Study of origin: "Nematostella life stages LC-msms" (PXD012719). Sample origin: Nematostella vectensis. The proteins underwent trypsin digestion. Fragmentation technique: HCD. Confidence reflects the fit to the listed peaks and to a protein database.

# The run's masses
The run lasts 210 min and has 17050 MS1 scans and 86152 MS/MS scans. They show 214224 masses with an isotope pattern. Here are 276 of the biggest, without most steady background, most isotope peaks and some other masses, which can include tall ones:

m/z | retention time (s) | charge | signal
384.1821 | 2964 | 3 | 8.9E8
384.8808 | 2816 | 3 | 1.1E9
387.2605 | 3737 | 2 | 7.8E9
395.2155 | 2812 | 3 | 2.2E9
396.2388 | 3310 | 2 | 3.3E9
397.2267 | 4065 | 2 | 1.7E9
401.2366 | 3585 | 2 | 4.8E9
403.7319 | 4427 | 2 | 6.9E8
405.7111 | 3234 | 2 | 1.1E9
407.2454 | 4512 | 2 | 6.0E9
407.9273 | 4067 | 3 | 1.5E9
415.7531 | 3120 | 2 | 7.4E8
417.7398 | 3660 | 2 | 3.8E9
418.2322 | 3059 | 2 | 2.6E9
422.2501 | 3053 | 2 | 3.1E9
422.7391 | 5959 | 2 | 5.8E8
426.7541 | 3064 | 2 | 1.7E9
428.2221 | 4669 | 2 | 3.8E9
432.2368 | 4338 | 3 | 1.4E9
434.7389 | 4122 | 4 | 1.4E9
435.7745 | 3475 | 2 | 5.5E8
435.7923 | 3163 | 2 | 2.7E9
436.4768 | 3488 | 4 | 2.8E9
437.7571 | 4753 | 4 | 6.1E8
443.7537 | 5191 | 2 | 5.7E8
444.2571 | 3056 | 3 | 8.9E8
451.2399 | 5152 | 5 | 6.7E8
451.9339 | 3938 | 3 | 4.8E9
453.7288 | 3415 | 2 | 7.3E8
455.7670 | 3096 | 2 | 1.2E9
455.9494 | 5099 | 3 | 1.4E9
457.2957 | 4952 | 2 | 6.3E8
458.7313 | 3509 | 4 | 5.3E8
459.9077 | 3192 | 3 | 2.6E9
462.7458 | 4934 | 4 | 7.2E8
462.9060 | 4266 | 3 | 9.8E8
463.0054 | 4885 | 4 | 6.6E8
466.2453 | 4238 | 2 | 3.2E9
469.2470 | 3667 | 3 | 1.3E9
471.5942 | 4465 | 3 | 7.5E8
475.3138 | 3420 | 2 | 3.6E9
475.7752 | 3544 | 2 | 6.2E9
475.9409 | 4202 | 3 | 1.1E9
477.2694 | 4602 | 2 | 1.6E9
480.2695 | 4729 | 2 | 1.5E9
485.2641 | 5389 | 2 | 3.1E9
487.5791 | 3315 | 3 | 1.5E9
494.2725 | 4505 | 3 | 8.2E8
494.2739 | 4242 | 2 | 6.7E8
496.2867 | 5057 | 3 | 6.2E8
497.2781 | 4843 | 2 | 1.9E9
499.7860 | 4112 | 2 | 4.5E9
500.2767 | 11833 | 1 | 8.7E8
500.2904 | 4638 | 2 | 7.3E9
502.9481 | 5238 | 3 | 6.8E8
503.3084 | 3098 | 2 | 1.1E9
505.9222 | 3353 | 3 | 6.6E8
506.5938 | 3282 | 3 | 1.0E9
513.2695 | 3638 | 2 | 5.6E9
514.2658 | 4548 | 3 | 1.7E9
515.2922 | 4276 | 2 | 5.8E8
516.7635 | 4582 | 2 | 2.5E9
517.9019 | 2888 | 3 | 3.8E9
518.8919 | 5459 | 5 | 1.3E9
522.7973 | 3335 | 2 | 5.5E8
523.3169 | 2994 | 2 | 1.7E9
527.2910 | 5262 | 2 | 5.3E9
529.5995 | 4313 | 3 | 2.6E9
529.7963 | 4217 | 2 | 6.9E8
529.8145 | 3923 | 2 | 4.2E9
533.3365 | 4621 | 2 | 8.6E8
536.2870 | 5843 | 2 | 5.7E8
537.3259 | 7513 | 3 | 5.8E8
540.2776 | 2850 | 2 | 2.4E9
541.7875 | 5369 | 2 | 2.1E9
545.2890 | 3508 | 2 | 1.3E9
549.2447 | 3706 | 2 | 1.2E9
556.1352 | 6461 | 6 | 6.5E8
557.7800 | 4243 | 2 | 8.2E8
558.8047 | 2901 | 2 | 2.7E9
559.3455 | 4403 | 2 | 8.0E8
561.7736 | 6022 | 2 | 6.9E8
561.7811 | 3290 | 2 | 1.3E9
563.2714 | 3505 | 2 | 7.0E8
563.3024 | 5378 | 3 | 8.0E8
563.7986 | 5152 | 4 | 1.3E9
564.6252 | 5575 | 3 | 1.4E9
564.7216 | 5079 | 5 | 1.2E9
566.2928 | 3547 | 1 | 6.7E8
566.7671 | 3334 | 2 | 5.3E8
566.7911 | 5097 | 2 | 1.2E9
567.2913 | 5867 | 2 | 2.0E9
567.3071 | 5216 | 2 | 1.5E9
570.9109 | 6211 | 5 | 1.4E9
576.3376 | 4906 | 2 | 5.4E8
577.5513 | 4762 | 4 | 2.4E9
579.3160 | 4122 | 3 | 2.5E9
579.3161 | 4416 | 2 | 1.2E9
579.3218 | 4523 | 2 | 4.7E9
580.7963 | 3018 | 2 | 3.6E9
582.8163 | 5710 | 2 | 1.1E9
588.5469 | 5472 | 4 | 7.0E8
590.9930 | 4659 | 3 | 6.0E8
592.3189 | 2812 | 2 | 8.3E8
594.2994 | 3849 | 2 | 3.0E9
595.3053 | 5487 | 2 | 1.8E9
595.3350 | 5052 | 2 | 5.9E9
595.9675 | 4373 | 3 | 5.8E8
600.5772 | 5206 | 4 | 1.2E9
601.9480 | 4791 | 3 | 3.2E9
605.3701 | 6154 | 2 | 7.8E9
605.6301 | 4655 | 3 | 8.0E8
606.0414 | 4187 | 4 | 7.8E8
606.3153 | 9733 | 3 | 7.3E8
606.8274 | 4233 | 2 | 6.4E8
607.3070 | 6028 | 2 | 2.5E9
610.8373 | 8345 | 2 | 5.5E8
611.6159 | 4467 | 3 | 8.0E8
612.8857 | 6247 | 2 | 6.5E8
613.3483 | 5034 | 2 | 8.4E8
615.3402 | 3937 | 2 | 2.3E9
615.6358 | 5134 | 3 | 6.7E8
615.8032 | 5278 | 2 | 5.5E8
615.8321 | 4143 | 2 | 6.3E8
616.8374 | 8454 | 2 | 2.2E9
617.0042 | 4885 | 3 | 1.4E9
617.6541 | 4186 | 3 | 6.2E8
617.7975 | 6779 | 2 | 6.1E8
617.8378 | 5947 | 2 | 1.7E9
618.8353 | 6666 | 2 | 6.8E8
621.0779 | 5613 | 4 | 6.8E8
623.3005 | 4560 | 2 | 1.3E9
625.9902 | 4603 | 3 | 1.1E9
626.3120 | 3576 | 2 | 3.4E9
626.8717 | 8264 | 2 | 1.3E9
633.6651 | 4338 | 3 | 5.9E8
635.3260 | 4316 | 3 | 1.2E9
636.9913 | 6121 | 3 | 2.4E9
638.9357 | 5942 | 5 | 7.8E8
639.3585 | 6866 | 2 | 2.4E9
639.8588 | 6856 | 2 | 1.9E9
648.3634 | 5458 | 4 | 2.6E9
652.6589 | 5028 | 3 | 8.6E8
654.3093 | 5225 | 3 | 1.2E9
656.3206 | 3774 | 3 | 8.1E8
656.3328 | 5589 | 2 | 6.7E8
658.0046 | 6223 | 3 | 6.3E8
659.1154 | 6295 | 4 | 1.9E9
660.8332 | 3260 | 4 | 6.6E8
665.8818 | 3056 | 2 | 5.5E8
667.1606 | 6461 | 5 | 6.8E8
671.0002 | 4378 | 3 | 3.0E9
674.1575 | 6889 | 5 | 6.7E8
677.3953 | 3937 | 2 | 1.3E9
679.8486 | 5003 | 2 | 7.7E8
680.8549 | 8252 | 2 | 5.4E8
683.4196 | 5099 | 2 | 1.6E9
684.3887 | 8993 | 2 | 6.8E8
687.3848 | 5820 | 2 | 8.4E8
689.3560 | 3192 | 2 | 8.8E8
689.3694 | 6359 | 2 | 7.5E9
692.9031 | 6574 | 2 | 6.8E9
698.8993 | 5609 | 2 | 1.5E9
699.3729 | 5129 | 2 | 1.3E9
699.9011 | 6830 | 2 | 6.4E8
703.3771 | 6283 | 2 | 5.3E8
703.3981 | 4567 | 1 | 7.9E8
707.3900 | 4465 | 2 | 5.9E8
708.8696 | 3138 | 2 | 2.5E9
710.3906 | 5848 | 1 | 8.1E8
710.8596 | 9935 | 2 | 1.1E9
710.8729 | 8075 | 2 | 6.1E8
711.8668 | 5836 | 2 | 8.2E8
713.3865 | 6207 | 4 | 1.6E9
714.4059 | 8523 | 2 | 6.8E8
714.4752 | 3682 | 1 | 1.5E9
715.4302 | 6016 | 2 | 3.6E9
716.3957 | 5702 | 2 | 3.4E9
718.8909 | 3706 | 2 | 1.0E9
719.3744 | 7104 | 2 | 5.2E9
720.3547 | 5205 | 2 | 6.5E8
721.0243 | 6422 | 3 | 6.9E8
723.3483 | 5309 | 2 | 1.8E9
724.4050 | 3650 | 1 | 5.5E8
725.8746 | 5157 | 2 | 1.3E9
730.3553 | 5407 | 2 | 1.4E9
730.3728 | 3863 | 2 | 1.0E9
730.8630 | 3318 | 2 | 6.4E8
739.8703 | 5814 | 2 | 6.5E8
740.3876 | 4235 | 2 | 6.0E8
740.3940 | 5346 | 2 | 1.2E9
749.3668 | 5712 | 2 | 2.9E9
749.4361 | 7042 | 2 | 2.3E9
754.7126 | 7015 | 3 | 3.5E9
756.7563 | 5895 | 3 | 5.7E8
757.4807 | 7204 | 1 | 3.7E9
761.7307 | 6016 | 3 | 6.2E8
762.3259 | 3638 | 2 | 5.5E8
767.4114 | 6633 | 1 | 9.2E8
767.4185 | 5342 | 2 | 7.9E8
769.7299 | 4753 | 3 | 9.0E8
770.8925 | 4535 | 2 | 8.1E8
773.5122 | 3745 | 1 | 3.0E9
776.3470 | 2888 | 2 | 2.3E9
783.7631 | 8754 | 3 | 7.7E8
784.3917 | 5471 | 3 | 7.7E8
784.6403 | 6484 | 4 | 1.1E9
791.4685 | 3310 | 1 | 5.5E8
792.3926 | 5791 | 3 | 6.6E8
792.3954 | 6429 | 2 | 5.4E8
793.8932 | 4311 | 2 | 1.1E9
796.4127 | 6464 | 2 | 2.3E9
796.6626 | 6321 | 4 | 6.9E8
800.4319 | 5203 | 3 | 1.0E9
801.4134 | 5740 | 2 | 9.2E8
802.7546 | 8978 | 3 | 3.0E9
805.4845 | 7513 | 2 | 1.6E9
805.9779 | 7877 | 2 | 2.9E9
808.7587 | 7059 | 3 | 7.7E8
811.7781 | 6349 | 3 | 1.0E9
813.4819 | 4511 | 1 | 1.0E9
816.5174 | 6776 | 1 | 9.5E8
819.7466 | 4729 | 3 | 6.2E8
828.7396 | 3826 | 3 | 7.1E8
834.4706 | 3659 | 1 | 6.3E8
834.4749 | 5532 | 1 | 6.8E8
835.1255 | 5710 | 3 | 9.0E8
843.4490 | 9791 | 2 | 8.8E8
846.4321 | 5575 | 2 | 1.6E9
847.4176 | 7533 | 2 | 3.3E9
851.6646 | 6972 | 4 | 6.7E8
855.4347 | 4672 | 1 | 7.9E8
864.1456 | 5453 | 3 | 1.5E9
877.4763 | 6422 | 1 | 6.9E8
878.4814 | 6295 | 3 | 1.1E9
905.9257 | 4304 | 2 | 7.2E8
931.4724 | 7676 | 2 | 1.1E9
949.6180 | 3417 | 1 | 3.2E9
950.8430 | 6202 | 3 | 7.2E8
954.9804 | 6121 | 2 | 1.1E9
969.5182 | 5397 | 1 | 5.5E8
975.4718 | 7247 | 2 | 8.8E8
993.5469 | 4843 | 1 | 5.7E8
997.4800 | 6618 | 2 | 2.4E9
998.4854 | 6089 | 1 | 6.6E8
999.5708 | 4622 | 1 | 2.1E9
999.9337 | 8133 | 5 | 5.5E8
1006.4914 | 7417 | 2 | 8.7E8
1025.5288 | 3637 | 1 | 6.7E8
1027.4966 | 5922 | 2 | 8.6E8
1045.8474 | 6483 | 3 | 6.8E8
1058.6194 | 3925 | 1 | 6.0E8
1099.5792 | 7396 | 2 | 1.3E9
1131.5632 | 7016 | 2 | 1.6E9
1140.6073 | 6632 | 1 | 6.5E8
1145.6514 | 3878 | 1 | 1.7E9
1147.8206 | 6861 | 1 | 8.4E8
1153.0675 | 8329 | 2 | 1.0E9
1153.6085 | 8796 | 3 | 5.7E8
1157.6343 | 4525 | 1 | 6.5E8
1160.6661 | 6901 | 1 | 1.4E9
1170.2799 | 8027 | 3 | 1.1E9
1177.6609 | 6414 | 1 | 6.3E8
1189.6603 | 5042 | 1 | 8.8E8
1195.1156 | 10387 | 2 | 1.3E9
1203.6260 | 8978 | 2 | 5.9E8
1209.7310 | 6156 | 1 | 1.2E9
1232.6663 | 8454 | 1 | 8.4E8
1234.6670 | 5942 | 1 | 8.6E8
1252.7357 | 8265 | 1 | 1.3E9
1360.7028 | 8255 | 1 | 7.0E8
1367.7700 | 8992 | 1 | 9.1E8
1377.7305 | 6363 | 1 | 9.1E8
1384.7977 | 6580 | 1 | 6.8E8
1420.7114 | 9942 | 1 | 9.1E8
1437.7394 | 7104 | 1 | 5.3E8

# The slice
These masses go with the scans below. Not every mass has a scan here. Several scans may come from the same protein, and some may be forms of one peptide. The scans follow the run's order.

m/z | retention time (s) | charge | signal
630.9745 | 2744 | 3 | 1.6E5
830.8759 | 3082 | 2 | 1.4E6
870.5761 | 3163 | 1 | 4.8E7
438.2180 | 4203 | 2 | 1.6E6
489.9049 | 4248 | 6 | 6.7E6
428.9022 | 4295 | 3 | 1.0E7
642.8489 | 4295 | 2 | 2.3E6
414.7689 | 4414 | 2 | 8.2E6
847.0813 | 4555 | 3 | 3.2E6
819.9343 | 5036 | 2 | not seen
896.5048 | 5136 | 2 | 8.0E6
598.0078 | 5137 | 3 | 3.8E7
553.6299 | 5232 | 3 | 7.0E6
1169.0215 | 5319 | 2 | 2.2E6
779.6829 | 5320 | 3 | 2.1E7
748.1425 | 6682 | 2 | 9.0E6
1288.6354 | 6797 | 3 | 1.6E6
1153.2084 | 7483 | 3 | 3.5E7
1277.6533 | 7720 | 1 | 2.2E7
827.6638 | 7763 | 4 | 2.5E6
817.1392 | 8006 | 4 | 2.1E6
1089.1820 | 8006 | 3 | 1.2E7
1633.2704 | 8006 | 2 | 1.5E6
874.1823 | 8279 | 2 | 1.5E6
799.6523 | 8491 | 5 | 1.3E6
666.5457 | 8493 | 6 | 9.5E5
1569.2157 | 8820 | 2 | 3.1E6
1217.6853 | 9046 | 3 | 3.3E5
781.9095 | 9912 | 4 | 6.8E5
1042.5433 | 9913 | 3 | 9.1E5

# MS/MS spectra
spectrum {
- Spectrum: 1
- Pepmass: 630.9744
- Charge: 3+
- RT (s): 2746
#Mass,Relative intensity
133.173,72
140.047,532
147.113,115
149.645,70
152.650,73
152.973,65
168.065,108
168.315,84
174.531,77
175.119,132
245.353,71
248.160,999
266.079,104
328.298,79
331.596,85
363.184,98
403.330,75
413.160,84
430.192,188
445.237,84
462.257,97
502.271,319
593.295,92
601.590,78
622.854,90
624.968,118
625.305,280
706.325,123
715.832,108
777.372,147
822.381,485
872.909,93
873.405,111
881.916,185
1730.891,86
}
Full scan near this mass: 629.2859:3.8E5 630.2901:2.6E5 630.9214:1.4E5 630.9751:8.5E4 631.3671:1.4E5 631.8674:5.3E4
Explained peaks:
147.113	y1
248.160	y2
363.184	y3
413.160	b4-NH3
430.192	b4
445.237	y4-NH3
462.257	y4
593.295	b11^2
624.968	prec-H2O^3
625.305	prec-NH3^3
706.325	y6
777.372	y7
822.381	b15^2
872.909	b16^2
873.405	y16-NH3^2
881.916	y16^2
Candidate: KGEDKPAMEKAEDVDTK
Assignment confidence: 99%
Close rivals: nothing close

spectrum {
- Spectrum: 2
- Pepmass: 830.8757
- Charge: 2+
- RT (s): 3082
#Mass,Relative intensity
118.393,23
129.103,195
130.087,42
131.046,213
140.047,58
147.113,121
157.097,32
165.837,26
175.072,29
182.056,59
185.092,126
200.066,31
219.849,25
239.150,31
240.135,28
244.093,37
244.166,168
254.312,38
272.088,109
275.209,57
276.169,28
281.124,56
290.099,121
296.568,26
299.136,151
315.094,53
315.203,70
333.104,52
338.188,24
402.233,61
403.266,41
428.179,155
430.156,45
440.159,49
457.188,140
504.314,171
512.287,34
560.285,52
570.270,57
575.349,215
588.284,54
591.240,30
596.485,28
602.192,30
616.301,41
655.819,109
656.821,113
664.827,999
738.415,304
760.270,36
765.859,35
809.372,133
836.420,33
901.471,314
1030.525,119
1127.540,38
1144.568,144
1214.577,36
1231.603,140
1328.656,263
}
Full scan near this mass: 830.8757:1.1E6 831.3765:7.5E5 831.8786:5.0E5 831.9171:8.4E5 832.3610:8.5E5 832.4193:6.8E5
Explained peaks:
129.103	y1-H2O
130.087	y1-NH3
131.046	b1
147.113	y1
157.097	internal-PS-CO
185.092	internal-PS
200.066	b2-H2O
244.093	internal-NE
275.209	y2
281.124	internal-PSN-H2O
299.136	internal-PSN
315.094	b3-H2O
333.104	b3
403.266	y3
428.179	internal-PSNE
430.156	b4
504.314	y4
575.349	y5
591.240	internal-PSNEY
616.301	y10^2
655.819	y11-H2O^2
664.827	y11^2
738.415	y6
760.270	b7
765.859	y13^2
901.471	y7
1030.525	y8
1127.540	y9-NH3
1144.568	y9
1214.577	y10-NH3
1231.603	y10
1328.656	y11
Candidate: [Carbamyl]-SSDPSNEYYATQKK
Assignment confidence: 85%
Close rivals: something else (prob. 15%)

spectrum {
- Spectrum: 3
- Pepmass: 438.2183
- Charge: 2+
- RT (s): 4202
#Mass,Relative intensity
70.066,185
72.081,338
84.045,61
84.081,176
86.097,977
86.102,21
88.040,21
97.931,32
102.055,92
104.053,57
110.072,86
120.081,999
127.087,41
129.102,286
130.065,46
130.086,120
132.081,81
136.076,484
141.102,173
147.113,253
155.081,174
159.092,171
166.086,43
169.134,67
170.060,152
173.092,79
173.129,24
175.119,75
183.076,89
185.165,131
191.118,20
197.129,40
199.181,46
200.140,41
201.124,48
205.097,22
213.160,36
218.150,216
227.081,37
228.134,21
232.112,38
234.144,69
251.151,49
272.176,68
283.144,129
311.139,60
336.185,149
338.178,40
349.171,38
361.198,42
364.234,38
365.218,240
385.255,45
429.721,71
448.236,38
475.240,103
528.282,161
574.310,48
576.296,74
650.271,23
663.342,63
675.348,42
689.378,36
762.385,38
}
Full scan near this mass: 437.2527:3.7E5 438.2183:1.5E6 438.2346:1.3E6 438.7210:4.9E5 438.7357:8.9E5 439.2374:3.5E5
Explained peaks:
84.045	immonium E-H2O
84.081	immonium K-NH3
102.055	a1
120.081	immonium F
129.102	y1-H2O
130.086	y1-NH3
136.076	immonium Y
147.113	y1
173.092	a2
183.076	b2-H2O
200.140	y2-H2O
201.124	y2-NH3
218.150	y2
338.178	y5^2
365.218	y3
528.282	y4
675.348	y5
Candidate: EAFYFAK
Assignment confidence: 99%
Close rivals: nothing close

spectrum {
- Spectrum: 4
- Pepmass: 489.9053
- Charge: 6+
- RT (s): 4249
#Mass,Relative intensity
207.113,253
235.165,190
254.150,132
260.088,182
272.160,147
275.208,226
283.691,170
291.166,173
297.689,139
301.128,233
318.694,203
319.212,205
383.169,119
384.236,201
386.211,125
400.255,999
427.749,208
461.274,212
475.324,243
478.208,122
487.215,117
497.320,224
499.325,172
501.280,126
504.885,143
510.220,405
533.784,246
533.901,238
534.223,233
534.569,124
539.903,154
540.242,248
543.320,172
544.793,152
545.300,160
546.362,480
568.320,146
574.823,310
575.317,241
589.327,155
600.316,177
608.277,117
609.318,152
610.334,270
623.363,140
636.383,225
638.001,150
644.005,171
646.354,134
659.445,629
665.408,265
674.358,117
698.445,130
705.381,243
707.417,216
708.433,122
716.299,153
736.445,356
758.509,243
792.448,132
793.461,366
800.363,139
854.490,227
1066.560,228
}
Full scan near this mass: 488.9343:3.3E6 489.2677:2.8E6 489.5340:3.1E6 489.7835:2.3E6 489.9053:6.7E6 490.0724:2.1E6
Explained peaks:
254.150	internal-VPG
301.128	a3
318.694	y6^2
400.255	y4
427.749	y8^2
499.325	y5
501.280	y9^2
539.903	b16^3
540.242	b16^3 13C
544.793	y10^2
600.316	y11-H2O^2
609.318	y11^2
636.383	y6
707.417	y7
854.490	y8
Candidate: APC[Carbamidomethyl]GAVGHGAHYHSQSVESFFAHVPGVK with an M+1 precursor
Assignment confidence: 90%
Close rivals: nothing close

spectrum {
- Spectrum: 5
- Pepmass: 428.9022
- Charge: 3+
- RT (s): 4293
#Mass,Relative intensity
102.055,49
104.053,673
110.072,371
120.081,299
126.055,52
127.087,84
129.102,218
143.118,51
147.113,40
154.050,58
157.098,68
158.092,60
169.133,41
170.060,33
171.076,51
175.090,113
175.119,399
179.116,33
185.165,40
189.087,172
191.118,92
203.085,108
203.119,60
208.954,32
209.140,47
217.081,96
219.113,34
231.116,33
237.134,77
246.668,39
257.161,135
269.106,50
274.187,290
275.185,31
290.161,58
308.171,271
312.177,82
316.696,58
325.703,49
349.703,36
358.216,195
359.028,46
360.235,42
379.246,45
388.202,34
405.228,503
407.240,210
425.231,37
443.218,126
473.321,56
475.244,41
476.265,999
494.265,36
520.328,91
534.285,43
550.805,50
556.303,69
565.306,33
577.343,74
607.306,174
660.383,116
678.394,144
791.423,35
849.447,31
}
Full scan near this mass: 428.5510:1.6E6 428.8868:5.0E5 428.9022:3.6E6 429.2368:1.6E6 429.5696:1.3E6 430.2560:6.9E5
Explained peaks:
104.053	immonium M
110.072	immonium H
143.118	a2
158.092	y1-NH3
175.090	internal-MA-CO
175.119	y1
203.085	internal-MA
203.119	y3^2
209.140	internal-HV-CO
231.116	internal-MV
237.134	internal-HV
257.161	y2-NH3
274.187	y2
290.161	b3-H2O
308.171	b3
379.246	a4
388.202	y3-NH3
405.228	y3
407.240	b4
476.265	y4
520.328	b5
577.343	b6
607.306	y5
660.383	b7-H2O
678.394	b7
791.423	b8-H2O
Candidate: GLHVIGTMAMVR
Assignment confidence: 99%
Close rivals: nothing close

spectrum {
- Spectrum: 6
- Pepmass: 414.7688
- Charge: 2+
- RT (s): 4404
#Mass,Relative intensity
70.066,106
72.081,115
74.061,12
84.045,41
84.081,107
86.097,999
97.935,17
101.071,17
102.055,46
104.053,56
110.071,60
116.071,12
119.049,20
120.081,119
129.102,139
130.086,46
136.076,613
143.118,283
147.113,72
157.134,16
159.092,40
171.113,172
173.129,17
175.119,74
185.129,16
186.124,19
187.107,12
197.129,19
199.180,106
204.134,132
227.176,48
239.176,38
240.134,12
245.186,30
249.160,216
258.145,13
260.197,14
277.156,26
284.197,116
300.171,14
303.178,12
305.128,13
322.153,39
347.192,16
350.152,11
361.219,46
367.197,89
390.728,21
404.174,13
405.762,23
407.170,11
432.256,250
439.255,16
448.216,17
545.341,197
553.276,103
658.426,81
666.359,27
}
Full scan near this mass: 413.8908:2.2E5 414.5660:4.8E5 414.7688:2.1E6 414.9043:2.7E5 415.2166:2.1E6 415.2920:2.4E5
Explained peaks:
72.081	immonium V
86.097	immonium L/I
143.118	a2
157.134	internal-LA-CO
171.113	b2
175.119	y1
185.129	internal-LA
187.107	internal-SV
199.180	internal-LL-CO
227.176	internal-LL
240.134	internal-ASV-H2O
258.145	internal-ASV
284.197	b3
361.219	y3
405.762	prec-H2O^2
432.256	y4
545.341	y5
658.426	y6
Candidate: GLLLASVR
Assignment confidence: 95%
Close rivals: nothing close

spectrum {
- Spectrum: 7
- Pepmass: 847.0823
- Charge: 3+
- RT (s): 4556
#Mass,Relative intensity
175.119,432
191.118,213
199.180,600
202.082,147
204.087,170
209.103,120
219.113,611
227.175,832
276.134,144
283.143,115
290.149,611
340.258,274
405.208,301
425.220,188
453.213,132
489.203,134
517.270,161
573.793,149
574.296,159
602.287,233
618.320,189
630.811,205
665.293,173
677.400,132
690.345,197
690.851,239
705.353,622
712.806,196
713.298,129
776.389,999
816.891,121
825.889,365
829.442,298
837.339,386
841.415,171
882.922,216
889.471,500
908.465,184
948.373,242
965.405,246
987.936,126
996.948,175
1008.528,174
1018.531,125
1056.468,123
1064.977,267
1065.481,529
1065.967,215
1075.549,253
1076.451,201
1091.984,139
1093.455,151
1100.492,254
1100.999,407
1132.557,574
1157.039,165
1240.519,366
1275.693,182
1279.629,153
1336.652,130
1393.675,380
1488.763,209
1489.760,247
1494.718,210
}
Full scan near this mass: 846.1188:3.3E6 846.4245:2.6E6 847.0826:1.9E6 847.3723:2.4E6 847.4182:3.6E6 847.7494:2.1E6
Explained peaks:
175.119	y1
199.180	a2
209.103	internal-AH
227.175	b2
290.149	y2
340.258	b3
517.270	y4
573.793	b10^2
574.296	b10^2 13C
618.320	y5
630.811	b12^2
677.400	b6
705.353	y6
776.389	y7
816.891	b16-H2O^2
825.889	b16^2
841.415	prec-NH3^3
889.471	y8
908.465	b8
987.936	y19-NH3^2
1056.468	y20-NH3^2
1064.977	y20^2
1065.481	y20^2 13C
1075.549	y10
1091.984	y21-NH3^2
1100.492	y21^2
1100.999	y21^2 13C
1132.557	y11
1157.039	y22^2
1279.629	y12
1336.652	y13
1393.675	y14
1494.718	y15
Candidate: LLIAHEAC[Carbamidomethyl]HTGGFGGEIASTVQDR
Assignment confidence: 99%
Close rivals: nothing close
Likely co-fragmented peptide: FAAYFQQGDMESNGK, charge 2, m/z 846.87; its peaks: b2 219.113, y4 405.208, b4 453.213, y6 665.293, y8 837.339, y9 965.405, y10 1093.455, y11 1240.519

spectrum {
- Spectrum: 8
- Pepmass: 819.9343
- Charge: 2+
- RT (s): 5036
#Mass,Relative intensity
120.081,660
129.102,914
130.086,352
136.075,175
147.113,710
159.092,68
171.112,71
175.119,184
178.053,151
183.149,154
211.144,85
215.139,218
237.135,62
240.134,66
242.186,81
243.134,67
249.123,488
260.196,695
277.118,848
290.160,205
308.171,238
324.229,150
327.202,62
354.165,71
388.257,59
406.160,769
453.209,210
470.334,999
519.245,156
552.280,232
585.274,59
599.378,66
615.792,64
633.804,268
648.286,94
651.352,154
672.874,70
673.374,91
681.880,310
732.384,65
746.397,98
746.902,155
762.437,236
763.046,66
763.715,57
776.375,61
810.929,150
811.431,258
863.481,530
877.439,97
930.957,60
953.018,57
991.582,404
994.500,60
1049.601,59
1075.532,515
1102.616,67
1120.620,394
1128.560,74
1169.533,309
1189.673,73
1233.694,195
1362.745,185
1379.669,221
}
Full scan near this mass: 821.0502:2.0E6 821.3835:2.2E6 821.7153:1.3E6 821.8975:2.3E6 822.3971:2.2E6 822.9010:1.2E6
Explained peaks:
120.081	immonium F
129.102	y1-H2O
130.086	y1-NH3
136.075	immonium Y
147.113	y1
183.149	internal-PL-CO
211.144	internal-PL
215.139	internal-EL-CO
242.186	y2-H2O
243.134	internal-EL
249.123	a2
260.196	y2
277.118	b2
324.229	internal-PLL
406.160	b3
470.334	y4
519.245	b4
585.274	b9^2
599.378	y5
633.804	b10^2
648.286	b5
672.874	y11-H2O^2
673.374	y11-NH3^2
681.880	y11^2
746.397	y12^2
746.902	y12^2 13C
762.437	y6
776.375	b6
810.929	prec-H2O^2
811.431	prec-NH3^2
863.481	y7
877.439	b7
991.582	y8
1102.616	y9-H2O
1120.620	y9
1169.533	b9
1233.694	y10
1362.745	y11
1379.669	b11
Candidate: FEELEKTYEPLLK
Assignment confidence: 99%
Close rivals: nothing close

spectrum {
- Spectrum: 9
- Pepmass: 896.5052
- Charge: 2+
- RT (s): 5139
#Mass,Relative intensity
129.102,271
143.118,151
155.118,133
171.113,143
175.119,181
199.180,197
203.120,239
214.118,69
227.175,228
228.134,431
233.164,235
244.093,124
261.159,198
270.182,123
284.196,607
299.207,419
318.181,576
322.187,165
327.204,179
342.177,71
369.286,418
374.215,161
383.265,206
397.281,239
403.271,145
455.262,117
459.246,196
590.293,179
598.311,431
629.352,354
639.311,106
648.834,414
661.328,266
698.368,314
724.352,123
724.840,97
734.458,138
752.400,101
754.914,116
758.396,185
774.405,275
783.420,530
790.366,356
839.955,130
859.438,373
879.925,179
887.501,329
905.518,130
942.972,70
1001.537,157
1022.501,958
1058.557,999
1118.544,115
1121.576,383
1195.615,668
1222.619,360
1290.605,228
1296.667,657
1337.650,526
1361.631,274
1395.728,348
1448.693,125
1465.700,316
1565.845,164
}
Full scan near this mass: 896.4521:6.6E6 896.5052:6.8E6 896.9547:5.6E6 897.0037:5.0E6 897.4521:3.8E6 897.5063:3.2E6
Explained peaks:
143.118	internal-LG-CO
171.113	internal-LG
175.119	y1
199.180	a2
227.175	b2
228.134	internal-NL
270.182	internal-GIV
284.196	b3
369.286	a4
374.215	y4
383.265	internal-LGIV
397.281	b4
590.293	y6
598.311	y12^2
648.834	y13^2
661.328	y7
698.368	y14^2
734.458	b7
754.914	y15^2
774.405	y8
783.420	y16^2
839.955	y17^2
887.501	y9
905.518	b9
1001.537	y10
1058.557	y11
1195.615	y12
1296.667	y13
1395.728	y14
1565.845	y16
Candidate: ILGIVTHGNLLASEAAGR
Assignment confidence: 99%
Close rivals: nothing close
Likely co-fragmented peptide: LFGIAGDTNISGDQQQK, charge 2, m/z 896.45; its peaks: b2 261.159, b3 318.181, y7 790.366, y10 1118.544, y13 1361.631

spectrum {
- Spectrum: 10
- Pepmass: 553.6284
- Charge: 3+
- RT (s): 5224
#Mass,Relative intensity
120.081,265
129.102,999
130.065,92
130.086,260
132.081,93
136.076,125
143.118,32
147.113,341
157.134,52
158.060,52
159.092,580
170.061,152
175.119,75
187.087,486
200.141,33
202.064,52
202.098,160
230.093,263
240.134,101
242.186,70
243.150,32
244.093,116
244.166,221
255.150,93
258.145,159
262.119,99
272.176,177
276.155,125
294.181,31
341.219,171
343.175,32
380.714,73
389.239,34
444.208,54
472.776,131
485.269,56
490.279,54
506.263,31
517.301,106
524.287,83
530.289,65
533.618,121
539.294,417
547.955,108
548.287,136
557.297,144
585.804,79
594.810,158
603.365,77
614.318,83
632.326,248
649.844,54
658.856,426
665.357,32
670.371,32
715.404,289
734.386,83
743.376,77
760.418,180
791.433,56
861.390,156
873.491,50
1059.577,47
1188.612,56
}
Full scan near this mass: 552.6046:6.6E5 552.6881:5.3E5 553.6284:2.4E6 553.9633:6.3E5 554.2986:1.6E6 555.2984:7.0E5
Explained peaks:
129.102	y1-H2O
130.086	y1-NH3
147.113	y1
159.092	immonium W
202.098	a1
230.093	b1
242.186	internal-LK
244.093	internal-DQ
258.145	y2-H2O
276.155	y2
343.175	b2
380.714	y6^2
389.239	y3
444.208	internal-KEDA
472.776	y8^2
485.269	internal-LKDQ
517.301	y4
530.289	y9^2
547.955	prec-NH3^3
548.287	prec-NH3^3 13C
585.804	y10-H2O^2
594.810	y10^2
614.318	y5-H2O
632.326	y5
649.844	y11-H2O^2
658.856	y11^2
715.404	y12^2
760.418	y6
1059.577	y9
1188.612	y10
Candidate: [Carbamyl]-WLKEDALKDQIEK
Assignment confidence: 85%
Close rivals: something else (prob. 15%)

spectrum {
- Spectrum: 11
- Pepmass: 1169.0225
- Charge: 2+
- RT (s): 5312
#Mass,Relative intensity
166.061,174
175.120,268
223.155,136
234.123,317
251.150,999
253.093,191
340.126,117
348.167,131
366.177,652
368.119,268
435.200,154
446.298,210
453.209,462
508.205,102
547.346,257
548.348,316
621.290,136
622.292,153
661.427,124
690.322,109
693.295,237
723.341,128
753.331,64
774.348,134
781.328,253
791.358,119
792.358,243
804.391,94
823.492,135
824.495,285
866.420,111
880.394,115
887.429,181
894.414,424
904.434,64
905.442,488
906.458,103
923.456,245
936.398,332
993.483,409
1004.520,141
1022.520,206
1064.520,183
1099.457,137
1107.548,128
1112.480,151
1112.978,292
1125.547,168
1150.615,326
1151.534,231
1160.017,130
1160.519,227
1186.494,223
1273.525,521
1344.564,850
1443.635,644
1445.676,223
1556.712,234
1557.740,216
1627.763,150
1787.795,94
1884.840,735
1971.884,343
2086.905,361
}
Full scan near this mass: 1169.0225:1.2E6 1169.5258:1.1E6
Explained peaks:
175.120	y1
223.155	a2
251.150	b2
253.093	internal-HD
340.126	internal-HDS
348.167	b3-H2O
366.177	b3
435.200	y3
453.209	b4
693.295	y6
753.331	a7
781.328	b7
866.420	a8
894.414	b8
936.398	y8
993.483	b9
1064.520	b10
1099.457	y9
1112.480	y20^2
1112.978	y20^2 13C
1160.017	prec-H2O^2
1160.519	prec-NH3^2
1186.494	y10
1273.525	y11
1344.564	y12
1443.635	y13
1556.712	y14
1627.763	y15
1787.795	y16
1884.840	y17
1971.884	y18
2086.905	y19
Candidate: LHDSPC[Carbamidomethyl]ALVASSYGWSGNMER
Assignment confidence: 99%
Close rivals: nothing close

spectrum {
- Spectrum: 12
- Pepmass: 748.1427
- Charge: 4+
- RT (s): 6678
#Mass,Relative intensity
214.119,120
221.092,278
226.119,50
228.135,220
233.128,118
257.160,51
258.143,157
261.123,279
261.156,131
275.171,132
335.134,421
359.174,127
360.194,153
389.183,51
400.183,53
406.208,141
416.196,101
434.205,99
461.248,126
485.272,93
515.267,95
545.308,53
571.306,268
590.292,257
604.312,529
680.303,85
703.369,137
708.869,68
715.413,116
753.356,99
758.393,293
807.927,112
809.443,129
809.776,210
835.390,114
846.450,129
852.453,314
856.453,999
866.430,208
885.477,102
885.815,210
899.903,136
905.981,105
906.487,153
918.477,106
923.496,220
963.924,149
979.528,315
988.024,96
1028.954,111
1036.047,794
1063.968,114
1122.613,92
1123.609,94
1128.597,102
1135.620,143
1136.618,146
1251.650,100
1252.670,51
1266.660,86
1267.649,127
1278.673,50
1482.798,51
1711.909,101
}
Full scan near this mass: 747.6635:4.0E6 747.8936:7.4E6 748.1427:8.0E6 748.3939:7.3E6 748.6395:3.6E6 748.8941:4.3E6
Explained peaks:
214.119	internal-NV
221.092	b2
228.135	internal-GIG
233.128	internal-PY-CO
257.160	y2-H2O
258.143	y2-NH3
261.123	internal-PY
275.171	y2
335.134	b3
360.194	internal-PYV
400.183	internal-NVEG
406.208	a4
416.196	b4-H2O
434.205	b4
461.248	y3
571.306	y14^3
590.292	y4
758.393	y12^2
807.927	y13^2
809.443	y21^3
809.776	y21^3 13C
852.453	y22^3
856.453	y14^2
885.477	y23^3
885.815	y23^3 13C
905.981	y15^2
906.487	y15^2 13C
918.477	b9
923.496	y24^3
1036.047	y17^2
1128.597	y19^2
1711.909	y14
Candidate: GYNVEGIGKPYVPVVLDRDLVDEWQK with an M+1 precursor
Assignment confidence: 99%
Close rivals: nothing close

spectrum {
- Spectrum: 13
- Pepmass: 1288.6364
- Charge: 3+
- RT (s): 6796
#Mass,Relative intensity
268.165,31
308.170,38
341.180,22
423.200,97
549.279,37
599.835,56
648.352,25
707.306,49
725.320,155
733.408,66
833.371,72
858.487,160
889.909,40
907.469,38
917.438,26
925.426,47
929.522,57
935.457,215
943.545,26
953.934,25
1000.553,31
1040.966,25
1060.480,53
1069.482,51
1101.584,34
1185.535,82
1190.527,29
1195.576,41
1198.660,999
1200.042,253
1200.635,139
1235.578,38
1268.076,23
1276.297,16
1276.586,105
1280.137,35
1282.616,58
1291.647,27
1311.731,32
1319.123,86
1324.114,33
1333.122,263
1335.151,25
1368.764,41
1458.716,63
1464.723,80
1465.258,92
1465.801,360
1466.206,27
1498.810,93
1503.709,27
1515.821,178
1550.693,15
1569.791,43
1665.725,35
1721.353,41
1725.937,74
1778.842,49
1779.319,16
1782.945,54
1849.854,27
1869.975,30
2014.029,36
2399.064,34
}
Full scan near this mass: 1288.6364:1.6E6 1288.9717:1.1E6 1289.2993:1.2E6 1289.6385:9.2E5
Explained peaks:
268.165	internal-PGI
308.170	b3
341.180	internal-PTAA
423.200	b4
549.279	y5
599.835	y12^2
648.352	y6
707.306	b7-H2O
725.320	b7
733.408	y15^2
833.371	b15^2
858.487	y8
889.909	b16^2
917.438	b9-H2O
925.426	b17^2
929.522	y9
935.457	b9
953.934	b18^2
1000.553	y10
1040.966	b20^2
1060.480	b21-H2O^2
1069.482	b21^2
1190.527	b23-H2O^2
1195.576	b11
1198.660	y12
1268.076	b25-NH3^2
1276.586	b25^2
1282.616	b12
1311.731	y13
1324.114	b26-H2O^2
1333.122	b26^2
1368.764	y14
1464.723	y29^2
1465.801	y15
1550.693	b14
1569.791	y31^2
1665.725	b15
1725.937	y17
1778.842	b16
1782.945	y18
1849.854	b17
1869.975	y19
2014.029	y21
Candidate: HGIDSSQPLPYSHMDIAGSSGPYPGIPTAAPIVAMATR with an M+1 precursor
Assignment confidence: 99%
Close rivals: nothing close

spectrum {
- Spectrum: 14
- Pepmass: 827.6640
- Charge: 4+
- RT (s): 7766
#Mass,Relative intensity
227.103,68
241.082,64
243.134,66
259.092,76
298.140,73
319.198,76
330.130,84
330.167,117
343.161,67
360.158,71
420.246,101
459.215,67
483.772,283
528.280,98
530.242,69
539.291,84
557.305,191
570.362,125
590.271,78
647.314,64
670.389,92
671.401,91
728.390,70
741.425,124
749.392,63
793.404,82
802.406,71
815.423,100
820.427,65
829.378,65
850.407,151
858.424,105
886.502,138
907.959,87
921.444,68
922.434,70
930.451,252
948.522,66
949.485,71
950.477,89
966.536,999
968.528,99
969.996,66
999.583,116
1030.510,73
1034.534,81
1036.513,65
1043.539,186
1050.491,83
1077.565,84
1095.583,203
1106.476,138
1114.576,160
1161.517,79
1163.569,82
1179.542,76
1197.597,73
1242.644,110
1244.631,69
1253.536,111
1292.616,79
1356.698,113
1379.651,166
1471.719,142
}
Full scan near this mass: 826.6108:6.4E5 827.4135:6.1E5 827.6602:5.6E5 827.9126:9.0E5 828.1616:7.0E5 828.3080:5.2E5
Explained peaks:
227.103	internal-EP
241.082	internal-EE-H2O
243.134	internal-LE
259.092	internal-EE
319.198	y3
330.130	internal-EEA
330.167	b3
343.161	internal-LDN
360.158	internal-MLD
420.246	y4
459.215	b4
483.772	y9^2
530.242	b5
539.291	y5-H2O
557.305	y5
670.389	y6
741.425	y7
858.424	y15^2
907.959	y16^2
948.522	y9-H2O
966.536	y9
1030.510	b29^3
1077.565	y10-H2O
1095.583	y10
1242.644	y11
1356.698	y12
1379.651	b14
1471.719	y13
Candidate: SLEEALEAAHAGAEIVMLDNFEPQALHTTAK with an M+1 precursor
Assignment confidence: 99%
Close rivals: nothing close

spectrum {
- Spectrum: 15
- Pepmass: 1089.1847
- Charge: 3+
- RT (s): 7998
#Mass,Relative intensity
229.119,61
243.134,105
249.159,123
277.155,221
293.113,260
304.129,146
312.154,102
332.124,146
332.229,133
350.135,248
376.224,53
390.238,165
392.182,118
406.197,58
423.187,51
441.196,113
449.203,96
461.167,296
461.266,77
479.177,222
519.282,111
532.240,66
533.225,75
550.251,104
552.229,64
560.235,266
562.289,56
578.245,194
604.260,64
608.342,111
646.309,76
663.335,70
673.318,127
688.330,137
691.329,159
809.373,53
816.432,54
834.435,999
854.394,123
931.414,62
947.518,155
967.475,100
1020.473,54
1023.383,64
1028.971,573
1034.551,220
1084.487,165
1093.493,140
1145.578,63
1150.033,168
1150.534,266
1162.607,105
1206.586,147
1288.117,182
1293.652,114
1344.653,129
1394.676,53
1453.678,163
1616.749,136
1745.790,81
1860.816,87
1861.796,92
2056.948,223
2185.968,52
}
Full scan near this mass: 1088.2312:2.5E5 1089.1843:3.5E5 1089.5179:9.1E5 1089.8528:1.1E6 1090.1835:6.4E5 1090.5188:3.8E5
Explained peaks:
229.119	internal-EV
243.134	internal-IE
249.159	internal-LY-CO
277.155	internal-LY
293.113	internal-YE
312.154	internal-PVD
332.124	b3-H2O
332.229	y3
350.135	b3
376.224	internal-VLY
390.238	internal-LYL
392.182	internal-YEV
441.196	internal-EPVD
449.203	internal-GYEV
461.167	b4-H2O
461.266	y4
479.177	b4
519.282	internal-YLIE
550.251	a5
560.235	b5-H2O
578.245	b5
604.260	internal-PVDEY
608.342	y5
663.335	a6
673.318	b6-H2O
688.330	internal-PEFEGK
691.329	b6
816.432	y7-H2O
834.435	y7
854.394	b7
947.518	y8
967.475	b8
1028.971	y17^2
1034.551	y9
1084.487	y18-H2O^2
1093.493	y18^2
1145.578	y10-NH3
1150.033	y19^2
1150.534	y19^2 13C
1162.607	y10
1206.586	y20^2
1288.117	y21^2
1293.652	y11
1344.653	y22^2
1453.678	y12
1616.749	y13
1745.790	y14
1860.816	y15
2056.948	y17
2185.968	y18
Candidate: EGYEVLYLIEPVDEYC[Carbamidomethyl]MQSLPEFEGKK
Assignment confidence: 99%
Close rivals: nothing close

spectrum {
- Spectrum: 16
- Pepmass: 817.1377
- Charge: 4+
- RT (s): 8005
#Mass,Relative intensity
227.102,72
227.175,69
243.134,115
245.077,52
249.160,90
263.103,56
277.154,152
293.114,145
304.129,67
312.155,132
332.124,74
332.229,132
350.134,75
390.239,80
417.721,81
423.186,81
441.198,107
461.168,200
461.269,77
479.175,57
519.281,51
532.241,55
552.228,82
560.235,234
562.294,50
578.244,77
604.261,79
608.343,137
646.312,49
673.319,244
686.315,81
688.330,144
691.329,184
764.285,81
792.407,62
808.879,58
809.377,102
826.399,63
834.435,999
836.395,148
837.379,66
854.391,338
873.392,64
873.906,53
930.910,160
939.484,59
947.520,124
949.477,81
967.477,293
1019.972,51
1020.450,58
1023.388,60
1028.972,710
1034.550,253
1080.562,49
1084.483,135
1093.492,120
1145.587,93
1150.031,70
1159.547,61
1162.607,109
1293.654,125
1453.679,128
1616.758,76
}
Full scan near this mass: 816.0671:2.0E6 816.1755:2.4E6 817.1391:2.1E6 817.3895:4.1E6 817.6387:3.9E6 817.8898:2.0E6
Same neutral mass as scan 15, at another charge and at about the same time. Shared peaks include that scan's y9, y10, y11, y12, y13, y17^2, y18^2 and y19^2.
Explained peaks:
227.102	internal-EP
227.175	internal-LI
243.134	internal-IE
245.077	internal-DE
249.160	internal-LY-CO
277.154	internal-LY
293.114	internal-YE
312.155	internal-PVD
332.124	b3-H2O
332.229	y3
350.134	b3
390.239	internal-LYL
417.721	y7^2
441.198	internal-EPVD
461.168	b4-H2O
461.269	y4
479.175	b4
519.281	internal-YLIE
560.235	b5-H2O
578.244	b5
604.261	internal-PVDEY
608.343	y5
673.319	b6-H2O
686.315	y17^3
688.330	internal-PEFEGK
691.329	b6
808.879	y13^2
809.377	y13^2 13C
826.399	a7
834.435	y7
854.391	b7
873.392	y14^2
930.910	y15^2
939.484	a8
947.520	y8
967.477	b8
1019.972	y17-H2O^2
1020.450	y17-NH3^2
1028.972	y17^2
1034.550	y9
1080.562	b9
1084.483	y18-H2O^2
1093.492	y18^2
1145.587	y10-NH3
1150.031	y19^2
1162.607	y10
1293.654	y11
1453.679	y12
1616.758	y13
Candidate: EGYEVLYLIEPVDEYC[Carbamidomethyl]MQSLPEFEGKK
Assignment confidence: 99%
Close rivals: nothing close

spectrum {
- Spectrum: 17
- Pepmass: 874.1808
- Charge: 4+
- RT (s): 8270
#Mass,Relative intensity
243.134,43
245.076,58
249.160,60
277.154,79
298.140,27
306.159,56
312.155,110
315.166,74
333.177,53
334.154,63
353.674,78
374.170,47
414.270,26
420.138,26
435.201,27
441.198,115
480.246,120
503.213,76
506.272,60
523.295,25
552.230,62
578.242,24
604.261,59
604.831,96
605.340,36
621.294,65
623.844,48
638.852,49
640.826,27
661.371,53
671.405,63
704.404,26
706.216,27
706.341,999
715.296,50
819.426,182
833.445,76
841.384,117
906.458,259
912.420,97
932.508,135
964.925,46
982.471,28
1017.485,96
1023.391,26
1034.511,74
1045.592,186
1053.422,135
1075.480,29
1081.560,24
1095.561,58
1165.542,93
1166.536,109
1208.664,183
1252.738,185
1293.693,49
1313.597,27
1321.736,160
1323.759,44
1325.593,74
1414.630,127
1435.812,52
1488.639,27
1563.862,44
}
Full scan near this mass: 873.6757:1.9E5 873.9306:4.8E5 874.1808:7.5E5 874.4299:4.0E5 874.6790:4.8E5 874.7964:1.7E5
Explained peaks:
243.134	internal-IE
245.076	internal-DE
249.160	internal-LY-CO
277.154	internal-LY
312.155	internal-PVD
315.166	y3-H2O
333.177	y3
353.674	y6^2
374.170	internal-PEF
420.138	internal-C[Carbamidomethyl]MQ
441.198	internal-EPVD
480.246	y4
503.213	internal-PEFE
523.295	b9^2
604.261	internal-PVDEY
604.831	b10^2
661.371	b11^2
704.404	b6
706.341	y6
819.426	y7
833.445	b7
906.458	y8
932.508	b8
964.925	y16^2
1017.485	y9-NH3
1034.511	y9
1045.592	b9
1165.542	y10
1166.536	y10 13C
1208.664	b10
1321.736	b11
1325.593	y11
1488.639	y12
1563.862	b13
Candidate: LLKEGYEVLYLIEPVDEYC[Carbamidomethyl]MQSLPEFEGK with an M+2 precursor
Assignment confidence: 99%
Close rivals: nothing close

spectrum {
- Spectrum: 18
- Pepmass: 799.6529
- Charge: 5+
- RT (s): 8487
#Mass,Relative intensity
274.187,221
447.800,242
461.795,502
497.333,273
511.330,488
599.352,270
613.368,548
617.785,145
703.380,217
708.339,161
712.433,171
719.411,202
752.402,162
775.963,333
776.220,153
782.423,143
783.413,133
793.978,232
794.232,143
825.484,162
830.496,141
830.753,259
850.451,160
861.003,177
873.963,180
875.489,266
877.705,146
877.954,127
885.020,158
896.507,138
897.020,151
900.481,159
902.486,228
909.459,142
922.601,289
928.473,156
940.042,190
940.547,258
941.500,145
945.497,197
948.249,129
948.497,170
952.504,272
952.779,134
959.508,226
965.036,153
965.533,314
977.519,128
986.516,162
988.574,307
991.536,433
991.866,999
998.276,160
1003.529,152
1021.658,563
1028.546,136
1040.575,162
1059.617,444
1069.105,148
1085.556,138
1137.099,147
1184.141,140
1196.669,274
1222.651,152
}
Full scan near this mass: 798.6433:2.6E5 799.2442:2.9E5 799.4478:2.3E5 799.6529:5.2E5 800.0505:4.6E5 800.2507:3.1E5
Explained peaks:
274.187	y2
461.795	b9^2
511.330	b10^2
613.368	y5
712.433	y6
719.411	y13^2
775.963	y14^2
825.484	y15^2
861.003	y16^2
875.489	y7
922.601	b9
940.042	y18^2
940.547	y18^2 13C
965.036	b19^2
965.533	b19^2 13C
988.574	y8
991.536	y28^3
991.866	y28^3 13C
1021.658	b10
1059.617	y9
1137.099	b22^2
1196.669	y10
Candidate: AGSKRPLLVVPPGAHFTEAWSAAVLGALHALYVPIEVR with an M+1 precursor
Assignment confidence: 90%
Close rivals: nothing close

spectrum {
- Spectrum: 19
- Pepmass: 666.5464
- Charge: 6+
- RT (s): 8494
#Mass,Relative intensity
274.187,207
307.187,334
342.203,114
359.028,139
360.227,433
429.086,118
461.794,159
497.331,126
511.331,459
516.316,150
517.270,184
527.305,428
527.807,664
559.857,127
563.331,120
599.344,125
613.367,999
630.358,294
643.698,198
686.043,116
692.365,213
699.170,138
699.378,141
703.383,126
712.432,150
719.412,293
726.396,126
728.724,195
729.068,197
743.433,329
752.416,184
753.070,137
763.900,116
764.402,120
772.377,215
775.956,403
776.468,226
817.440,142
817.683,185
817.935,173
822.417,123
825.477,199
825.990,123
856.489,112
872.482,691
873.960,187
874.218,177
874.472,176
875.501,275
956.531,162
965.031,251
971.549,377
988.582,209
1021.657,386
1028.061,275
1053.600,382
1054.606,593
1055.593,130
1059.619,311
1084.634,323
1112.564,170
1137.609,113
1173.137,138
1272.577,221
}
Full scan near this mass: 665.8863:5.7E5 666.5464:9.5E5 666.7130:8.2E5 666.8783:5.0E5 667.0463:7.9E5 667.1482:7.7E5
Explained peaks:
274.187	y2
307.187	y5^2
342.203	internal-IEV
461.794	b9^2
511.331	b10^2
516.316	y4
559.857	b11^2
613.367	y5
643.698	b19^3
712.432	y6
719.412	y13^2
775.956	y14^2
825.477	y15^2
856.489	b17-NH3^2
875.501	y7
956.531	b19-NH3^2
965.031	b19^2
971.549	y8-NH3
988.582	y8
1021.657	b10
1059.619	y9
Candidate: AGSKRPLLVVPPGAHFTEAWSAAVLGALHALYVPIEVR with an M+1 precursor
Assignment confidence: 90%
Close rivals: nothing close

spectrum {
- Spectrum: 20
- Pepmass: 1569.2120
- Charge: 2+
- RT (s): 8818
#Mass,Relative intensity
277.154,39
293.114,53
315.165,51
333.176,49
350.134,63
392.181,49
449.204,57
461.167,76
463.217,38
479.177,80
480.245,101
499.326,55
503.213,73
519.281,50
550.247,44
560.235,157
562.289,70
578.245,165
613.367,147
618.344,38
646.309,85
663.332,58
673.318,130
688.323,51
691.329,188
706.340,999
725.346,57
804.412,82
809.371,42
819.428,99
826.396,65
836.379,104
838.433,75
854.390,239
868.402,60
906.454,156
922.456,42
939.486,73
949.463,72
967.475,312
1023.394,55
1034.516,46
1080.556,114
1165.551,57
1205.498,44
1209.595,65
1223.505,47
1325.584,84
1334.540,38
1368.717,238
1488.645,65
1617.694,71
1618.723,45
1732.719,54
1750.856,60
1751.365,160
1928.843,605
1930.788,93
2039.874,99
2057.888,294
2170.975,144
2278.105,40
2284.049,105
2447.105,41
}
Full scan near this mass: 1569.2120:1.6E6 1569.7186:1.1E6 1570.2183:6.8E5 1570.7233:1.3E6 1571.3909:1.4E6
Relative to scan 16, the neutral mass is about 128.11 Da lighter. The peaks in common include scan 16's b3, b4, b5, b6, b7, b8 and b9. Shifted by that mass: that scan's y7 to 706.340 (y6 here), y9 to 906.454 (y8 here), y10 to 1034.516 (y9 here), y11 to 1165.551 (y10 here), y12 to 1325.584 (y11 here).
Explained peaks:
277.154	internal-LY
293.114	internal-YE
315.165	y3-H2O
333.176	y3
350.134	b3
392.181	internal-YEV
449.204	internal-GYEV
461.167	b4-H2O
463.217	y4-NH3
479.177	b4
480.245	y4
503.213	internal-PEFE
519.281	internal-YLIE
550.247	a5
560.235	b5-H2O
578.245	b5
663.332	a6
673.318	b6-H2O
688.323	y6-H2O
691.329	b6
706.340	y6
819.428	y7
826.396	a7
836.379	b7-H2O
854.390	b7
906.454	y8
939.486	a8
949.463	b8-H2O
967.475	b8
1034.516	y9
1080.556	b9
1165.551	y10
1209.595	b10
1325.584	y11
1488.645	y12
1617.694	y13
1732.719	y14
1928.843	y16
2039.874	y17-H2O
2057.888	y17
2170.975	y18
2284.049	y19
2447.105	y20
Candidate: EGYEVLYLIEPVDEYC[Carbamidomethyl]MQSLPEFEGK
Assignment confidence: 90%
Close rivals: nothing close

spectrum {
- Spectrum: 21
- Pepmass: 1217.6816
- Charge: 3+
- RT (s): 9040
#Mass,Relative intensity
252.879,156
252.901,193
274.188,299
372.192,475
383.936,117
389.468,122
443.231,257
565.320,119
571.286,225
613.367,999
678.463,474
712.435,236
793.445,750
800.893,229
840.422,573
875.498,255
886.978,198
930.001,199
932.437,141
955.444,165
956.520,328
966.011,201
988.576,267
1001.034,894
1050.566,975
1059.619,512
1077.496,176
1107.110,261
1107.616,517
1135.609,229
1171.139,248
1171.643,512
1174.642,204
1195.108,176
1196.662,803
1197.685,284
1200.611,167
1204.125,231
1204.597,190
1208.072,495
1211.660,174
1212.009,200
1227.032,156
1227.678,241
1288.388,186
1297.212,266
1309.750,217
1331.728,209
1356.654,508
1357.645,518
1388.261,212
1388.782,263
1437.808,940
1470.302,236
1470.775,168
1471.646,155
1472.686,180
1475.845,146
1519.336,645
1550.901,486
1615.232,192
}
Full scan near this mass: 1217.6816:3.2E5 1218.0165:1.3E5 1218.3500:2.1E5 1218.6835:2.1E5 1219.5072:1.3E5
Explained peaks:
274.188	y2
613.367	y5
678.463	b6
712.435	y6
793.445	b15^2
875.498	y7
930.001	b17^2
956.520	b18-H2O^2
988.576	y8
1001.034	b19^2
1050.566	b20^2
1059.619	y9
1107.110	b21^2
1107.616	b21^2 13C
1135.609	b22^2
1171.139	b23^2
1171.643	b23^2 13C
1174.642	y22-H2O^2
1196.662	y10
1211.660	prec-NH3^3
1227.678	b24^2
1309.750	y11
1331.728	b26^2
1388.261	b27^2
1437.808	y13
1519.336	b29^2
1550.901	y14
Candidate: RPLLVVPPGAHFTEAWSAAVLGALHALYVPIEVR with an M+1 precursor
Assignment confidence: 90%
Close rivals: nothing close

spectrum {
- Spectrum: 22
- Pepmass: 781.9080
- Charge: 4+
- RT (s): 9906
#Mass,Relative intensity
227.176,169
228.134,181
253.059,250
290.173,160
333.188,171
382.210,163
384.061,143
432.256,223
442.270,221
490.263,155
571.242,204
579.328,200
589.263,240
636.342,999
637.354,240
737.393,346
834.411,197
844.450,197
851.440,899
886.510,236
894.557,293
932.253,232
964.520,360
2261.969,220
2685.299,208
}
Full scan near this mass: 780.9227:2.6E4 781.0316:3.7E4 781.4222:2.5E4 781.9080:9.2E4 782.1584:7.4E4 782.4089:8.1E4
Explained peaks:
227.176	internal-LL
228.134	internal-LN
333.188	y3
432.256	y4
579.328	y5
589.263	b5
636.342	y6
737.393	y7
834.411	y8-NH3
851.440	y8
964.520	y9
Candidate: IDC[Carbamidomethyl]SLLSSQIAVLSHIATSYLNTGFVTGR with an M+1 precursor
Assignment confidence: 85%
Close rivals: something else (prob. 15%)

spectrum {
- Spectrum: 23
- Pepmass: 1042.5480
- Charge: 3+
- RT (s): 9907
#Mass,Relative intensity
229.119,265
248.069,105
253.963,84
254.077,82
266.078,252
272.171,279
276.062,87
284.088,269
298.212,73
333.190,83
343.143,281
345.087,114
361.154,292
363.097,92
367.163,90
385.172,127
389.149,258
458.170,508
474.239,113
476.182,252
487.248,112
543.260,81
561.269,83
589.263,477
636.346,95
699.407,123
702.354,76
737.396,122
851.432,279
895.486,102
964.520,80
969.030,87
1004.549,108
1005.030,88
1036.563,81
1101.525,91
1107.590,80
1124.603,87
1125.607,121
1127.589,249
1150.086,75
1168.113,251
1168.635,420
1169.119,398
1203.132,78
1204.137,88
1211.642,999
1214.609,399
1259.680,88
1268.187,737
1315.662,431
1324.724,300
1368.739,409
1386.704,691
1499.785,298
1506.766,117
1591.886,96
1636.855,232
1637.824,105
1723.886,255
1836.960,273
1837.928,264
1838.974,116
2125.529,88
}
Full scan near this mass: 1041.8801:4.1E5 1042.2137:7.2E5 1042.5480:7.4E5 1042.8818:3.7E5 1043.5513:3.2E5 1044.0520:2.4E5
Explained peaks:
229.119	b2
248.069	internal-C[Carbamidomethyl]S
333.190	y3
345.087	internal-DC[Carbamidomethyl]S-H2O
361.154	a3
363.097	internal-DC[Carbamidomethyl]S
389.149	b3
458.170	b4-H2O
474.239	internal-C[Carbamidomethyl]SLL
476.182	b4
561.269	a5
589.263	b5
636.346	y6
702.354	b6
737.396	y7
851.432	y8
964.520	y9
1124.603	y21^2
1127.589	y10
1168.113	y22^2
1203.132	y23-NH3^2
1211.642	y23^2
1214.609	y11
1259.680	y24-NH3^2
1268.187	y24^2
1315.662	y12
1324.724	y25^2
1386.704	y13
1499.785	y14
1636.855	y15
1723.886	y16
1836.960	y17
Candidate: IDC[Carbamidomethyl]SLLSSQIAVLSHIATSYLNTGFVTGR with an M+2 precursor
Assignment confidence: 99%
Close rivals: nothing close

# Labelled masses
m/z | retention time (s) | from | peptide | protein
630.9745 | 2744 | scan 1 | KGEDKPAMEKAEDVDTK | Histidine kinase/HSP90-like ATPase domain-containing protein (A7RT97)
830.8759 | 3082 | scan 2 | [Carbamyl]-SSDPSNEYYATQKK | Histidine kinase/HSP90-like ATPase domain-containing protein (A7RT97)
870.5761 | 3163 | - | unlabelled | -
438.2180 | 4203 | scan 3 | EAFYFAK | cystathionine beta-synthase (A7S1D2)
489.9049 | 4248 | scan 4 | APC[Carbamidomethyl]GAVGHGAHYHSQSVESFFAHVPGVK with an M+1 precursor | 3-methyl-2-oxobutanoate dehydrogenase (2-methylpropanoyl-transferring) (A7T476)
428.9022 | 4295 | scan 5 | GLHVIGTMAMVR | Cytosol aminopeptidase domain-containing protein (A7SGM8)
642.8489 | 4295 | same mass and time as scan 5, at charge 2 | GLHVIGTMAMVR | Cytosol aminopeptidase domain-containing protein (A7SGM8)
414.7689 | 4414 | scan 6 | GLLLASVR | 3-methyl-2-oxobutanoate dehydrogenase (2-methylpropanoyl-transferring) (A7T476)
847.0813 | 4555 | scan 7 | LLIAHEAC[Carbamidomethyl]HTGGFGGEIASTVQDR | 3-methyl-2-oxobutanoate dehydrogenase (2-methylpropanoyl-transferring) (A7T476)
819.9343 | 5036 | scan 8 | FEELEKTYEPLLK | Histidine kinase/HSP90-like ATPase domain-containing protein (A7RT97)
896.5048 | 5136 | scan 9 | ILGIVTHGNLLASEAAGR | cystathionine beta-synthase (A7S1D2)
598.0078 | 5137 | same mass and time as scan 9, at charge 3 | ILGIVTHGNLLASEAAGR | cystathionine beta-synthase (A7S1D2)
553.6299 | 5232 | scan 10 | [Carbamyl]-WLKEDALKDQIEK | Histidine kinase/HSP90-like ATPase domain-containing protein (A7RT97)
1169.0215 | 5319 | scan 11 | LHDSPC[Carbamidomethyl]ALVASSYGWSGNMER | Histidine kinase/HSP90-like ATPase domain-containing protein (A7RT97)
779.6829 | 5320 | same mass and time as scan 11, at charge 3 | LHDSPC[Carbamidomethyl]ALVASSYGWSGNMER | Histidine kinase/HSP90-like ATPase domain-containing protein (A7RT97)
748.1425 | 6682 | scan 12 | GYNVEGIGKPYVPVVLDRDLVDEWQK with an M+1 precursor | cystathionine beta-synthase (A7S1D2)
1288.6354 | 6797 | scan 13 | HGIDSSQPLPYSHMDIAGSSGPYPGIPTAAPIVAMATR with an M+1 precursor | Cytosol aminopeptidase domain-containing protein (A7SGM8)
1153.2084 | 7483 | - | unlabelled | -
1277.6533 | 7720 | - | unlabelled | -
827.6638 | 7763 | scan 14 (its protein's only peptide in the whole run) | SLEEALEAAHAGAEIVMLDNFEPQALHTTAK with an M+1 precursor | qprt (rests on one peptide)
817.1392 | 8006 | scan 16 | EGYEVLYLIEPVDEYC[Carbamidomethyl]MQSLPEFEGKK | Histidine kinase/HSP90-like ATPase domain-containing protein (A7RT97)
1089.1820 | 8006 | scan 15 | EGYEVLYLIEPVDEYC[Carbamidomethyl]MQSLPEFEGKK | Histidine kinase/HSP90-like ATPase domain-containing protein (A7RT97)
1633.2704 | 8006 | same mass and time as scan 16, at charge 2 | EGYEVLYLIEPVDEYC[Carbamidomethyl]MQSLPEFEGKK | Histidine kinase/HSP90-like ATPase domain-containing protein (A7RT97)
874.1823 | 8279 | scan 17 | LLKEGYEVLYLIEPVDEYC[Carbamidomethyl]MQSLPEFEGK with an M+2 precursor | Histidine kinase/HSP90-like ATPase domain-containing protein (A7RT97)
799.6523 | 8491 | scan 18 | AGSKRPLLVVPPGAHFTEAWSAAVLGALHALYVPIEVR with an M+1 precursor | Cytosol aminopeptidase domain-containing protein (A7SGM8)
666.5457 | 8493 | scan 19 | AGSKRPLLVVPPGAHFTEAWSAAVLGALHALYVPIEVR with an M+1 precursor | Cytosol aminopeptidase domain-containing protein (A7SGM8)
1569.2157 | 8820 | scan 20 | EGYEVLYLIEPVDEYC[Carbamidomethyl]MQSLPEFEGK | Histidine kinase/HSP90-like ATPase domain-containing protein (A7RT97)
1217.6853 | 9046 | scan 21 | RPLLVVPPGAHFTEAWSAAVLGALHALYVPIEVR with an M+1 precursor | Cytosol aminopeptidase domain-containing protein (A7SGM8)
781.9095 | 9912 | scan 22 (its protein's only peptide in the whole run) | IDC[Carbamidomethyl]SLLSSQIAVLSHIATSYLNTGFVTGR with an M+1 precursor | Succinate--hydroxymethylglutarate CoA-transferase (A7RHH7) (rests on one peptide)
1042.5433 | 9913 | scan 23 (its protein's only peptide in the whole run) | IDC[Carbamidomethyl]SLLSSQIAVLSHIATSYLNTGFVTGR with an M+2 precursor | Succinate--hydroxymethylglutarate CoA-transferase (A7RHH7) (rests on one peptide)

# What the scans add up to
- Scans 1, 2, 8, 10, 11, 15, 16, 17 and 20: 8 peptides of Histidine kinase/HSP90-like ATPase domain-containing protein (NEMVEDRAFT_v1g181671, A7RT97). These scans cover residues 574-603, 625-650, 657-677, 687-700 and 800-816 of its 847 residues.
- Scans 3, 9 and 12: 3 peptides of cystathionine beta-synthase (NEMVEDRAFT_v1g165248, A7S1D2). These scans cover residues 289-314, 319-325 and 445-462 of its 530 residues.
- Scans 4, 6 and 7: 3 peptides of 3-methyl-2-oxobutanoate dehydrogenase (2-methylpropanoyl-transferring) (NEMVEDRAFT_v1g222088, A7T476). These scans cover residues 114-141, 153-160 and 232-255 of its 299 residues.
- Scans 5, 13, 18, 19 and 21: 4 peptides of Cytosol aminopeptidase domain-containing protein (NEMVEDRAFT_v1g189660, A7SGM8). These scans cover residues 106-143, 309-320 and 474-511 of its 517 residues.